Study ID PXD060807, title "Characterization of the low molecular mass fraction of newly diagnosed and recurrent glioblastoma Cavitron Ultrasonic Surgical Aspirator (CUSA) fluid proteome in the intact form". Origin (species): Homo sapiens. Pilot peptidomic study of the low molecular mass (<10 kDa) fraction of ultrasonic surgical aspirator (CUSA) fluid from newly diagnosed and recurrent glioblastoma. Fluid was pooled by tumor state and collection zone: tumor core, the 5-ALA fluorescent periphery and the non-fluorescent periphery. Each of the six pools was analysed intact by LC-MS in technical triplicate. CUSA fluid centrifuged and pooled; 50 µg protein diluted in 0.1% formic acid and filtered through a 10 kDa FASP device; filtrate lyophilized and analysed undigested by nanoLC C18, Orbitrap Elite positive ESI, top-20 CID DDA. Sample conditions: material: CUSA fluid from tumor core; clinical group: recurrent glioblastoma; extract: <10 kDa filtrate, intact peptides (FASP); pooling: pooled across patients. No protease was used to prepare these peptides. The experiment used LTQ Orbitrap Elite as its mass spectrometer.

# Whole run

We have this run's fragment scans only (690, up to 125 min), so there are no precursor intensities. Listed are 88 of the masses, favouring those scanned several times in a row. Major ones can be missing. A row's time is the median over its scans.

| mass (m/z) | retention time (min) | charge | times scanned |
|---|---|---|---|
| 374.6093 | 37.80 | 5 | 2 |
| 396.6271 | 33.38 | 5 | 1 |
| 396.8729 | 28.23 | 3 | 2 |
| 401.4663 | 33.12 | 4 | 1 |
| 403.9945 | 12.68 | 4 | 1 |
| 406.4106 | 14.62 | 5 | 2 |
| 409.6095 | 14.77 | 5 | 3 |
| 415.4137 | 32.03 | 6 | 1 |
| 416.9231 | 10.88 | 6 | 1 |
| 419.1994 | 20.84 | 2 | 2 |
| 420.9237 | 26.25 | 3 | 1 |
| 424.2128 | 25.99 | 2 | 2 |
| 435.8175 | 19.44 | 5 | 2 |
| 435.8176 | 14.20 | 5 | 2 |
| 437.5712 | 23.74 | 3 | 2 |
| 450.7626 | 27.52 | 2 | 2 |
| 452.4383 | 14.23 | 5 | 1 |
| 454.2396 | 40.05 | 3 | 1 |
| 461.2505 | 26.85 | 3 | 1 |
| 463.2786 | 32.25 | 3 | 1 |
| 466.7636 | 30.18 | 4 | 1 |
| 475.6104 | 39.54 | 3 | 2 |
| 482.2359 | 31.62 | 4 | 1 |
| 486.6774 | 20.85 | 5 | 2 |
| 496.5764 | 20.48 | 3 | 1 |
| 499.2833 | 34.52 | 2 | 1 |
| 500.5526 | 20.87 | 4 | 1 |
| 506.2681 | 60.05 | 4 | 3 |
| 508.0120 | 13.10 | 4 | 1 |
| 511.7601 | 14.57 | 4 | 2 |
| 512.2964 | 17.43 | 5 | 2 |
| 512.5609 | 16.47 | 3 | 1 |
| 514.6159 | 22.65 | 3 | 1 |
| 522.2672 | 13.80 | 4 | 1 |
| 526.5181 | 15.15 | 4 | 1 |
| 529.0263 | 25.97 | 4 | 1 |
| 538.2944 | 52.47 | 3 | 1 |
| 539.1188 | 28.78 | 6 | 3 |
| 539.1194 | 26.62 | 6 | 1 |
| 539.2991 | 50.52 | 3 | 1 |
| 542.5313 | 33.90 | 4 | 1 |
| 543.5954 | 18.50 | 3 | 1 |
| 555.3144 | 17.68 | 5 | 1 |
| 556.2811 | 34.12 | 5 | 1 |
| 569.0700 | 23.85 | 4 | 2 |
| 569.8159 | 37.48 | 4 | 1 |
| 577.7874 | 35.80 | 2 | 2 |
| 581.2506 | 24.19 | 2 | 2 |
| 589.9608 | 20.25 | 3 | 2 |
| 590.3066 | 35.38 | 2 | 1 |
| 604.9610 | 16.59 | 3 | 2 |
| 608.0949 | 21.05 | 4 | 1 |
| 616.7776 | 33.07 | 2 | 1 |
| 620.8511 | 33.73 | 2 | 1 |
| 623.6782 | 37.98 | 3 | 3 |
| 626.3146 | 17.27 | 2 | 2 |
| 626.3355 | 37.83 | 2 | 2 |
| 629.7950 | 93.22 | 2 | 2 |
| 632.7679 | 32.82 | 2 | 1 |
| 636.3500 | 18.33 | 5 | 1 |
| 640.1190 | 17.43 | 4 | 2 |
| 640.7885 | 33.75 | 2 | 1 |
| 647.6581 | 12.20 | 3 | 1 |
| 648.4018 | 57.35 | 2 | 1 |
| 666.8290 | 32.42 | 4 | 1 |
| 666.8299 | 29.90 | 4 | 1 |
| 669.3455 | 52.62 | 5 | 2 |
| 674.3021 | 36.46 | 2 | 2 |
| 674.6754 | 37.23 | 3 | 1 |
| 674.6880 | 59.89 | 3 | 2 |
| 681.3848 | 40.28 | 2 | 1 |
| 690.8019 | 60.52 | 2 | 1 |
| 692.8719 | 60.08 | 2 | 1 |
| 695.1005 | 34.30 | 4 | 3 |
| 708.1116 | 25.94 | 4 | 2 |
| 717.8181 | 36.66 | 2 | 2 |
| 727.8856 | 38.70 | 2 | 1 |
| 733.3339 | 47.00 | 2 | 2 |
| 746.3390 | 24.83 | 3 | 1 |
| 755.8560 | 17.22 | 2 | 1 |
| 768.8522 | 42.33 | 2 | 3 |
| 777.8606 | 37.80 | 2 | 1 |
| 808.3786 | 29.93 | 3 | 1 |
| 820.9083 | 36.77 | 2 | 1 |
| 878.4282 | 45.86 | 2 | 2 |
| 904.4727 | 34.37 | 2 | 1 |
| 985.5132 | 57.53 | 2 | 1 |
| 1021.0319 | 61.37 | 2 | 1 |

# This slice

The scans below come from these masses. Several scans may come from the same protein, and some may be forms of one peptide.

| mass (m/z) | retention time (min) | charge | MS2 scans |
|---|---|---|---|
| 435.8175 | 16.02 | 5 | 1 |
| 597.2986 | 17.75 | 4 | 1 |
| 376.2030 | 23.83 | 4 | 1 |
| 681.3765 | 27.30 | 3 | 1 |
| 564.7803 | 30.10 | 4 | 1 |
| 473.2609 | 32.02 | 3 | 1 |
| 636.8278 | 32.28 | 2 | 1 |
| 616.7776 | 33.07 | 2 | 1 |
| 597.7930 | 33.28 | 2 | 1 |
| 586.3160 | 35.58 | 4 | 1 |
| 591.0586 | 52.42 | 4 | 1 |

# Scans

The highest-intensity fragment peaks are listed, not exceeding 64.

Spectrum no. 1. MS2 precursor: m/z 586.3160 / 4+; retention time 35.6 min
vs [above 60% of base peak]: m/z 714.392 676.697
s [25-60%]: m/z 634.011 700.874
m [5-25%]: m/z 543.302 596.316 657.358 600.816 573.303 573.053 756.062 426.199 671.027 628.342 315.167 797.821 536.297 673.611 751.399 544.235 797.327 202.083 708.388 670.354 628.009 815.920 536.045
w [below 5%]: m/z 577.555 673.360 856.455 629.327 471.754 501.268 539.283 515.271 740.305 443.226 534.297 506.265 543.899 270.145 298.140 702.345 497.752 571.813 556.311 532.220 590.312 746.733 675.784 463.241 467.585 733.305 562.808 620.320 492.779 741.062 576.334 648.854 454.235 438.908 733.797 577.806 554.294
Annotation: 670.354 is y6, 856.455 is y8, 492.779 is y9^2+, 543.302 is y10^2+, 600.816 is y11^2+, 657.358 is y12^2+, 700.874 is y13^2+, 467.585 is y13^3+, 751.399 is y14^2+, 501.268 is y14^3+, 815.920 is y15^2+, 596.316 is y16^3+, 634.011 is y17^3+, 676.697 is y18^3+, 714.392 is y19^3+, 536.045 is y19^4+, 202.083 is b2, 315.167 is b3, 443.226 is b4, 556.311 is b5, 471.754 is b8^2+, 515.271 is b9^2+, 571.813 is b10^2+, 629.327 is b11^2+, 534.297 is y10-H2O^2+, 298.140 is b3-NH3, 426.199 is b4-NH3, 539.283 is b5-NH3, 463.241 is b8-NH3^2+, 506.265 is b9-H2O^2+, 562.808 is b10-H2O^2+, 620.320 is b11-H2O^2+, 536.297 is y19^4+ 13C
Proposed sequence: SNLQIRETSLDTKSVSEGHLK
Match confidence: confident, 99%
From: Glial fibrillary acidic protein (GFAP, P14136)

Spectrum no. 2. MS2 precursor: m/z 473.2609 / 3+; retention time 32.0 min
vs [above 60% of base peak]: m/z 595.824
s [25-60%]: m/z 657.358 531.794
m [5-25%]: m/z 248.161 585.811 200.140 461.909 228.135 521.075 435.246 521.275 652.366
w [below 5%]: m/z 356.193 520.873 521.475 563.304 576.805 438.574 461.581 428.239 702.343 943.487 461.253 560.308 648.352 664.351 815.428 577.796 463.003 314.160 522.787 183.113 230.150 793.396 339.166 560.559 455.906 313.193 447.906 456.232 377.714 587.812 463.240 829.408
Annotation: 248.161 is y2, 563.304 is y5, 664.351 is y6, 793.396 is y7, 531.794 is y9^2+, 595.824 is y10^2+, 652.366 is y11^2+, 435.246 is y11^3+, 228.135 is b2, 356.193 is b3, 313.193 is b5^2+, 377.714 is b6^2+, 428.239 is b7^2+, 585.811 is b10^2+, 230.150 is y2-H2O, 522.787 is y9-H2O^2+, 339.166 is b3-NH3, 463.240 is b8-NH3^2+, 576.805 is b10-H2O^2+, 200.140 is a2
Proposed sequence: NLQIRETSLDTK
Match confidence: confident, 99%
From: Glial fibrillary acidic protein (GFAP, P14136)

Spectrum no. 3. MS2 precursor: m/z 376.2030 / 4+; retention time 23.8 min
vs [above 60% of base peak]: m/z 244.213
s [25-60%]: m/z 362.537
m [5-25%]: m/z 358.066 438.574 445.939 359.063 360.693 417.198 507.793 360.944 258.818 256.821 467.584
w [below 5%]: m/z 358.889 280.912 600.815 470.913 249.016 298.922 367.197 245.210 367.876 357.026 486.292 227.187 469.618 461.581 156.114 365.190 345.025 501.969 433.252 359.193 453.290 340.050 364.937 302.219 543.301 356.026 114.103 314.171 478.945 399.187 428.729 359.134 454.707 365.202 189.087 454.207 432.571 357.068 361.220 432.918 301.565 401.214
Compared with scan 1, this peptide measures about 840.45 Da lighter. Shared peaks include scan 1's y10^2+, y11^2+ and y13^3+.
Annotation: 428.729 is y8^2+, 543.301 is y10^2+, 362.537 is y10^3+, 600.815 is y11^2+, 438.574 is y12^3+, 467.584 is y13^3+, 189.087 is b2, 417.198 is b4, 399.187 is b4-H2O
Proposed sequence: TSLDTKSVSEGHLK
Match confidence: fairly confident, 90%
From: Glial fibrillary acidic protein (GFAP, P14136)

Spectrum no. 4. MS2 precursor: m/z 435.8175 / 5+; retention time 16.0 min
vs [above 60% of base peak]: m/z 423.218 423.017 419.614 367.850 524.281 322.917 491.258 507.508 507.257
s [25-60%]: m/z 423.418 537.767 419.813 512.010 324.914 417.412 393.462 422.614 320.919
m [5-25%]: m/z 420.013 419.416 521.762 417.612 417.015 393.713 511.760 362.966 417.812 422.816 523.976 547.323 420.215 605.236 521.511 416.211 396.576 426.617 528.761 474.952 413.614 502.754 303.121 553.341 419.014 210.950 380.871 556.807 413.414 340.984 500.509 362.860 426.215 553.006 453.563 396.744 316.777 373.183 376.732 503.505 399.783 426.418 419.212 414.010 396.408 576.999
Annotation: 367.850 is y9^3+, 453.563 is y11^3+, 491.258 is y12^3+, 524.281 is y13^3+, 605.236 is b5, 303.121 is b5^2+, 537.767 is b9^2+, 528.761 is b9-H2O^2+, 423.017 is parent-CH4SO^5+, 423.218 is parent-CH4SO^5+ 13C, 423.418 is parent-CH4SO^5+ 13C2
Proposed sequence: M[Oxidation]RDGEVIKESKQEHKDVM
Match confidence: tentative, 60%
From: Glial fibrillary acidic protein (GFAP, P14136), if the peptide is right

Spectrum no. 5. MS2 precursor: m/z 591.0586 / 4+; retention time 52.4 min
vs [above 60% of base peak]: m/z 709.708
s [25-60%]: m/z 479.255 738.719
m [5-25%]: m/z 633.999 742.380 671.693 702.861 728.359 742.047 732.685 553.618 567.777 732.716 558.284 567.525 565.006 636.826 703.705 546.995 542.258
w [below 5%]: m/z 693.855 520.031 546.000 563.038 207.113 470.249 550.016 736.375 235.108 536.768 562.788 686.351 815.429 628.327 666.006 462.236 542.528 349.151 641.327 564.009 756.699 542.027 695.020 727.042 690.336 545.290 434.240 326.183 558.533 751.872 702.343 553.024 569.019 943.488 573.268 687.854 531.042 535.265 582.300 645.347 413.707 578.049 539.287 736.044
Annotation: 326.183 is y3, 542.258 is y5, 641.327 is y6, 728.359 is y7, 479.255 is y9^2+, 536.768 is y10^2+, 636.826 is y12^2+, 751.872 is y14^2+, 553.618 is y15^3+, 633.999 is y17^3+, 671.693 is y18^3+, 709.708 is y19^3+, 738.719 is y20^3+, 235.108 is b2, 349.151 is b3, 462.236 is b4, 545.290 is b9^2+, 645.347 is b11^2+, 702.861 is b12^2+, 470.249 is y9-H2O^2+, 573.268 is b5-NH3, 686.351 is b6-NH3, 693.855 is b12-H2O^2+, 207.113 is a2, 434.240 is a4
Proposed sequence: FSNLQIRETSLDTKSVSEGHL
Match confidence: confident, 99%
From: Glial fibrillary acidic protein (GFAP, P14136)

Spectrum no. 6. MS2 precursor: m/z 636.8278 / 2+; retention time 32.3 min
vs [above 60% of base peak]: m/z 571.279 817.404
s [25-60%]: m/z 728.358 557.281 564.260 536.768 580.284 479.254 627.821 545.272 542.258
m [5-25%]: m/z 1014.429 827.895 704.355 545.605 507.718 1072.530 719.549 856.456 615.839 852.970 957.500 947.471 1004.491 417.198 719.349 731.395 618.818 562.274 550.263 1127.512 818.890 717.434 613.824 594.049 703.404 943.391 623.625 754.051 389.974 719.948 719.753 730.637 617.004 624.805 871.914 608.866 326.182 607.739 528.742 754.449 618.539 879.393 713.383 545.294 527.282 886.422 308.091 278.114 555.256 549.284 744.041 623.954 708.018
Compared with scan 5, this peptide measures about 1088.56 Da lighter. Shared peaks include that scan's y3, y5, y7, y9^2+ and y10^2+.
Annotation: 326.182 is y3, 542.258 is y5, 728.358 is y7, 856.456 is y8, 957.500 is y9, 479.254 is y9^2+, 1072.530 is y10, 536.768 is y10^2+, 417.198 is b4, 545.294 is b5, 731.395 is b7, 947.471 is b9, 1004.491 is b10, 571.279 is b11^2+, 527.282 is b5-H2O, 713.383 is b7-H2O, 562.274 is b11-H2O^2+, 703.404 is a7, 627.821 is parent-H2O^2+
Proposed sequence: SLDTKSVSEGHL
Match confidence: confident, 99%
From: Glial fibrillary acidic protein (GFAP, P14136)

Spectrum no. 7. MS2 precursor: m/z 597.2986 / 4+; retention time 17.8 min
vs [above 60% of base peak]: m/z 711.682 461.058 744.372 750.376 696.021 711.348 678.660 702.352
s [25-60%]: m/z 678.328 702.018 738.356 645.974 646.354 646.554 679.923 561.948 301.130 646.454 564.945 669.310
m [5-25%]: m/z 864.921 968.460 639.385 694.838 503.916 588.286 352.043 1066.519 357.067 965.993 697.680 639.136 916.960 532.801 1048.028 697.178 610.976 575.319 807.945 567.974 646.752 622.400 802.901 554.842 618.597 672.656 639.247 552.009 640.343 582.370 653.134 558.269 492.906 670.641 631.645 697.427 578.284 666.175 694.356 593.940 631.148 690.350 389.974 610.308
Annotation: 694.356 is y6, 694.838 is y12^2+, 738.356 is y13^2+, 610.308 is y16^3+, 696.021 is y19^3+, 750.376 is y20^3+, 301.130 is b2, 558.269 is b5, 564.945 is b15^3+, 968.460 is b17^2+, 645.974 is b17^3+, 678.328 is b18^3+, 1066.519 is b19^2+, 711.348 is b19^3+, 744.372 is b20^3+, 588.286 is b11-NH3^2+, 678.660 is b18^3+ 13C, 711.682 is b19^3+ 13C
Proposed sequence: HYGSLPQKSHGRTQDENPVVH
Match confidence: confident, 99%
From: Myelin basic protein (MBP, P02686)

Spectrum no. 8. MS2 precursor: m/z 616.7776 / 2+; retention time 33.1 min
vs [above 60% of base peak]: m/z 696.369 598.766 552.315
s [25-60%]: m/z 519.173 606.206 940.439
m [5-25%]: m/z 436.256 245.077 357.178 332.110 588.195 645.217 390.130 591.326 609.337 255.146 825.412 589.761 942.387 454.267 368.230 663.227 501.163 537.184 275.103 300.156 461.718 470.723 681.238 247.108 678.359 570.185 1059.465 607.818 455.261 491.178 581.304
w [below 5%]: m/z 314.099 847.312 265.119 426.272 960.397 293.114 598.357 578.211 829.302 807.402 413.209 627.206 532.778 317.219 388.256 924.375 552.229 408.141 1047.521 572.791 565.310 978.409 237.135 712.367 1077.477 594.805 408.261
Annotation: 255.146 is y2, 368.230 is y3, 455.261 is y4, 552.315 is y5, 609.337 is y6, 696.369 is y7, 825.412 is y8, 413.209 is y8^2+, 940.439 is y9, 470.723 is y9^2+, 293.114 is b2, 408.141 is b3, 537.184 is b4, 681.238 is b6, 978.409 is b9, 1077.477 is b10, 237.135 is y2-H2O, 591.326 is y6-H2O, 678.359 is y7-H2O, 807.402 is y8-H2O, 461.718 is y9-H2O^2+, 275.103 is b2-H2O, 390.130 is b3-H2O, 519.173 is b4-H2O, 606.206 is b5-H2O, 663.227 is b6-H2O, 847.312 is b8-H2O, 960.397 is b9-H2O, 1059.465 is b10-H2O, 265.119 is a2, 245.077 is internal DE, 314.099 is internal DES-H2O, 332.110 is internal DES
Proposed sequence: EYDESGPSIVH
Match confidence: confident, 99%
From: Actin, cytoplasmic 1 (ACTB, P60709) (or a close relative)

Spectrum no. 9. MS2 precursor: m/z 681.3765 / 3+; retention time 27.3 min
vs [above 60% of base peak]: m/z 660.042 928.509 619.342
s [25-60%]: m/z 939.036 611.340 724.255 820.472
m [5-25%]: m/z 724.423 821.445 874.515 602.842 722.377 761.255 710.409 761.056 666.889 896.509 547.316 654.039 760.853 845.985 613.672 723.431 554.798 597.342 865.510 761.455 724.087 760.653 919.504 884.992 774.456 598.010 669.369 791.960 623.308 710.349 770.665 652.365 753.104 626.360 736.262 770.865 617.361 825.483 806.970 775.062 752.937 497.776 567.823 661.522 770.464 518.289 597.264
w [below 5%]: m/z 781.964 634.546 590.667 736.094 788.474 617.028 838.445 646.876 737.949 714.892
Annotation: 623.308 is y5, 722.377 is y6, 821.445 is y7, 602.842 is y10^2+, 666.889 is y11^2+, 723.431 is y12^2+, 791.960 is y13^2+, 820.472 is y14^2+, 884.992 is y15^2+, 928.509 is y16^2+, 619.342 is y16^3+, 597.264 is b6, 710.349 is b7, 838.445 is b8, 497.776 is b9^2+, 554.798 is b10^2+, 611.340 is b11^2+, 710.409 is b13^2+, 774.456 is b14^2+, 874.515 is b16^2+, 939.036 is b17^2+, 788.474 is y14-CH4SO^2+, 896.509 is y16-CH4SO^2+, 919.504 is y16-H2O^2+, 652.365 is b12-NH3^2+, 865.510 is b16-H2O^2+, 660.042 is parent-CH4SO^3+
Proposed sequence: SVSEGHLKRNIVVKTVEM[Oxidation]
Match confidence: confident, 99%
From: Glial fibrillary acidic protein (GFAP, P14136)

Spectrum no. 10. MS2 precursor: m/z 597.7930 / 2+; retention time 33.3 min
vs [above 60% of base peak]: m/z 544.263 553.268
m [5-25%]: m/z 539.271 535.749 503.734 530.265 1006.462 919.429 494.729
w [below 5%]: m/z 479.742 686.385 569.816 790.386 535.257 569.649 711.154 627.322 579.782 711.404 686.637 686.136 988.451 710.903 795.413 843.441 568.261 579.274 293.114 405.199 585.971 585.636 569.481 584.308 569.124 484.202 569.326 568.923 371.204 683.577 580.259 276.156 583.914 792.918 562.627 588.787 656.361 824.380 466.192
Annotation: 276.156 is y3, 405.199 is y4, 568.261 is y5, 824.380 is y7, 371.204 is b3, 627.322 is b5, 790.386 is b6, 919.429 is b7, 1006.462 is b8, 503.734 is b8^2+, 553.268 is b9^2+, 988.451 is b8-H2O, 494.729 is b8-H2O^2+, 544.263 is b9-H2O^2+, 588.787 is parent-H2O^2+, 293.114 is internal YE
Proposed sequence: DVRQQYESVA
Match confidence: fairly confident, 95%
From: Vimentin (VIM, P08670)

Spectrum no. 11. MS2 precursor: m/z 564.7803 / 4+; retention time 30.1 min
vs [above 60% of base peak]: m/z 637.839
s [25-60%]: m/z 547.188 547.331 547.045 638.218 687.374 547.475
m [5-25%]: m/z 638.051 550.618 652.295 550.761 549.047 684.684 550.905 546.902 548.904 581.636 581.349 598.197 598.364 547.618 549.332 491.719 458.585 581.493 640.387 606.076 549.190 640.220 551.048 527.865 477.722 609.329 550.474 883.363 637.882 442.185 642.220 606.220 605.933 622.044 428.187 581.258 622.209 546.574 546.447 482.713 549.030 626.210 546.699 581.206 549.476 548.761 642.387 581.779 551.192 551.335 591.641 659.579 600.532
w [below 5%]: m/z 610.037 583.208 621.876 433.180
Annotation: 609.329 is y11^2+, 637.839 is y12^2+, 687.374 is y13^2+, 458.585 is y13^3+, 684.684 is y19^3+, 883.363 is b8, 442.185 is b8^2+, 491.719 is b9^2+, 433.180 is b8-H2O^2+, 482.713 is b9-H2O^2+
Proposed sequence: GM[Oxidation]GQKDSYVGDEAQSKRGILT
Match confidence: tentative, 60%
From: Actin, cytoplasmic 1 (ACTB, P60709) (or a close relative), if the peptide is right

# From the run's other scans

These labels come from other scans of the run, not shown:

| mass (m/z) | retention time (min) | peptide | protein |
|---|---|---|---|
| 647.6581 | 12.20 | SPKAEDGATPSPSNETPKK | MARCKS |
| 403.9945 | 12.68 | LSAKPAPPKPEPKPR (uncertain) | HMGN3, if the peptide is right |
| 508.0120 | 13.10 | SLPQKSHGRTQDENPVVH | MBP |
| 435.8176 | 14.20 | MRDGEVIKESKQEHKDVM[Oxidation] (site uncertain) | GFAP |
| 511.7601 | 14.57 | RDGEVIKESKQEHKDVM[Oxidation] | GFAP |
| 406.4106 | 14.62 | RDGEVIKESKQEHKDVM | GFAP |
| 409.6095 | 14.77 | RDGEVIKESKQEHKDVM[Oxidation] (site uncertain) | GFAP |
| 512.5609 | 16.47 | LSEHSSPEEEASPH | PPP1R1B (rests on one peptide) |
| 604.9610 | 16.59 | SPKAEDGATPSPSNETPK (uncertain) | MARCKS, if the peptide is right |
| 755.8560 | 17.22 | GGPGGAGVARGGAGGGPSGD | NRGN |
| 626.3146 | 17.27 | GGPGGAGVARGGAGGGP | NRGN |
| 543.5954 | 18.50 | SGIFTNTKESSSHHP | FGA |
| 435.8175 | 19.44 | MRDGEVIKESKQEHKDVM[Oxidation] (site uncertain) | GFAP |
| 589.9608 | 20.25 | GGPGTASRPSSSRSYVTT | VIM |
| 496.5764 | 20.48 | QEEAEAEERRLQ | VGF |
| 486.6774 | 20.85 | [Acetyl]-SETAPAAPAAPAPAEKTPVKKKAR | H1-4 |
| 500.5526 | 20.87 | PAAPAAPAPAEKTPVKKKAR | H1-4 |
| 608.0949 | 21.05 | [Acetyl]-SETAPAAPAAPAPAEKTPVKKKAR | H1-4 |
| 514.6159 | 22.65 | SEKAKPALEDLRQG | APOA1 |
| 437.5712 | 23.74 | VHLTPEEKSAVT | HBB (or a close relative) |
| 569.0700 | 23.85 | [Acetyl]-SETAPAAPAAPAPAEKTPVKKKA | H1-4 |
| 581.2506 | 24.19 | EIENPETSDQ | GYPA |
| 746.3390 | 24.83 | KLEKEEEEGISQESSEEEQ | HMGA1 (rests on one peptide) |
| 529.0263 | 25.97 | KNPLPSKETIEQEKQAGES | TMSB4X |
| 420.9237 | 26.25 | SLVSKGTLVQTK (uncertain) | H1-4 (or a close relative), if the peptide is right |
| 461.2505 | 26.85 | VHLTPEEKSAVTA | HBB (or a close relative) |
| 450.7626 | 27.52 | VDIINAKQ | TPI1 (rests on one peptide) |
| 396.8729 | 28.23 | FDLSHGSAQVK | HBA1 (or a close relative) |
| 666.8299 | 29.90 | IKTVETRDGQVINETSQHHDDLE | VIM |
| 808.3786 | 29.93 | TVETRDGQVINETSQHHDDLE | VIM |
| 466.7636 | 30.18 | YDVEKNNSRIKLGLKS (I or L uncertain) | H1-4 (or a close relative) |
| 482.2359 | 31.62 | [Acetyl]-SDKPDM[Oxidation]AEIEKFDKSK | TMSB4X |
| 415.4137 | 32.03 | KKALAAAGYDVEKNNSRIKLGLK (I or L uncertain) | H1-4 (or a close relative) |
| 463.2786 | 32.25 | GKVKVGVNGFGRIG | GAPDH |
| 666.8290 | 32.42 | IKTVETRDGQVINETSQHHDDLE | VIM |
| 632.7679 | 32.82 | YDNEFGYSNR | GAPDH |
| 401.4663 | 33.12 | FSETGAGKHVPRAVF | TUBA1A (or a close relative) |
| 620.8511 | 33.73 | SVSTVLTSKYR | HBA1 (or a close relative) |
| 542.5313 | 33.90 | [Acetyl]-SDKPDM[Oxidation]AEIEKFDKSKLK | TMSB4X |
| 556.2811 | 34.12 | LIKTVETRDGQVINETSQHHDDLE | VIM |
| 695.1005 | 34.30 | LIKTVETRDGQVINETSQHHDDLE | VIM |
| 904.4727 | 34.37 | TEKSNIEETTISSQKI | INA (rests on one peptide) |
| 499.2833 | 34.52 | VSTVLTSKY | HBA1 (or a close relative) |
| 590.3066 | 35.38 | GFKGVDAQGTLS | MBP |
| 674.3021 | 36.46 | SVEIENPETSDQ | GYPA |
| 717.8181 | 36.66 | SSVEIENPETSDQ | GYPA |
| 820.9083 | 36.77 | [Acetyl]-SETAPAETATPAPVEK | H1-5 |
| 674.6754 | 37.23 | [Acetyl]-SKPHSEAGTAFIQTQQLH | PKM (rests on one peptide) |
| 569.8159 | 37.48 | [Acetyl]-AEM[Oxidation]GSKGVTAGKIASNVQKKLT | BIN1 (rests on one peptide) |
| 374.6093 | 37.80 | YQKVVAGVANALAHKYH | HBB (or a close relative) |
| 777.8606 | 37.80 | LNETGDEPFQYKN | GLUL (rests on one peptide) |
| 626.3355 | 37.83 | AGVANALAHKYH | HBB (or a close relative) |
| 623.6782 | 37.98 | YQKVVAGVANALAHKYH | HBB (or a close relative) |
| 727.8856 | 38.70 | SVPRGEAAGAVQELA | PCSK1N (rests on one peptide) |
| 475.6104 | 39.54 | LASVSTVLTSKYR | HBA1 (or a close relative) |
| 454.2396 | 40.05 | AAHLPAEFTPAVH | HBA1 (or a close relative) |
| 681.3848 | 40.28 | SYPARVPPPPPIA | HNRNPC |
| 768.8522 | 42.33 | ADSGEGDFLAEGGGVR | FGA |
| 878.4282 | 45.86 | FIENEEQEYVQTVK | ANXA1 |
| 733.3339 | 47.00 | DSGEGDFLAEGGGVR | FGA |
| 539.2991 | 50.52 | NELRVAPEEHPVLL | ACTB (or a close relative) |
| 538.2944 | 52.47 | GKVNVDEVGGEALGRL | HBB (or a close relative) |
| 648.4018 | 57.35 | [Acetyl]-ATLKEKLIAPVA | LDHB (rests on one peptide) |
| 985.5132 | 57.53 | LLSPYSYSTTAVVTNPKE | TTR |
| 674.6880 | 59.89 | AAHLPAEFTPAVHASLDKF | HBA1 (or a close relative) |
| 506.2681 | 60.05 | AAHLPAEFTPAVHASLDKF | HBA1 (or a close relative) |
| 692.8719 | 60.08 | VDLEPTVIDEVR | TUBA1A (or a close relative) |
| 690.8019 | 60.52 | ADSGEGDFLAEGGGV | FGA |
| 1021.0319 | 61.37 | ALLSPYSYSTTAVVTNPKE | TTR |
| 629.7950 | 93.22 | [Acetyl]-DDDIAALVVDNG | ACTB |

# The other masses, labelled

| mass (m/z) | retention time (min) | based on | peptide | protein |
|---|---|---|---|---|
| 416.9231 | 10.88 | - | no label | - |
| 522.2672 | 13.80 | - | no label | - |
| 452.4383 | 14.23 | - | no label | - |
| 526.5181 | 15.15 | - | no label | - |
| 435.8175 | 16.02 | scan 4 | M[Oxidation]RDGEVIKESKQEHKDVM (uncertain) | GFAP, if the peptide is right |
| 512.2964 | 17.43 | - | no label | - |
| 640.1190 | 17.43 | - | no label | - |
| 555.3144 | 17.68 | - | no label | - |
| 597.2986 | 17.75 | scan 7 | HYGSLPQKSHGRTQDENPVVH | MBP |
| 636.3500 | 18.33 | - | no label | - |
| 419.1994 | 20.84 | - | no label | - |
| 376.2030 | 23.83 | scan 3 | TSLDTKSVSEGHLK | GFAP |
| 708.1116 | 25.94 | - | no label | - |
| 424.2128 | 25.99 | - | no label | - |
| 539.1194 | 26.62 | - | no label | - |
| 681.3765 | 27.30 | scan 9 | SVSEGHLKRNIVVKTVEM[Oxidation] | GFAP |
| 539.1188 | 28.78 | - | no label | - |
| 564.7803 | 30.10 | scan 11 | GM[Oxidation]GQKDSYVGDEAQSKRGILT (uncertain) | ACTB (or a close relative), if the peptide is right |
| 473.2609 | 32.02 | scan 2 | NLQIRETSLDTK | GFAP |
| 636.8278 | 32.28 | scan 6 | SLDTKSVSEGHL | GFAP |
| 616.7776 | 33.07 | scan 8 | EYDESGPSIVH | ACTB (or a close relative) |
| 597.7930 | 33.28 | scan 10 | DVRQQYESVA | VIM |
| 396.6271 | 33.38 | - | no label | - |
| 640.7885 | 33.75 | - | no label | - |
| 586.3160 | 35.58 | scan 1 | SNLQIRETSLDTKSVSEGHLK | GFAP |
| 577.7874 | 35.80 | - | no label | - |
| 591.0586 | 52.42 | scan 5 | FSNLQIRETSLDTKSVSEGHL | GFAP |
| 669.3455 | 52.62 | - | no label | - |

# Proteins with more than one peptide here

- Scans 1, 2, 3, 5, 6 and 9: 6 peptides of Glial fibrillary acidic protein (GFAP, P14136). These scans cover residues 384-415 of its 432 residues. Scan 4 may belong here too.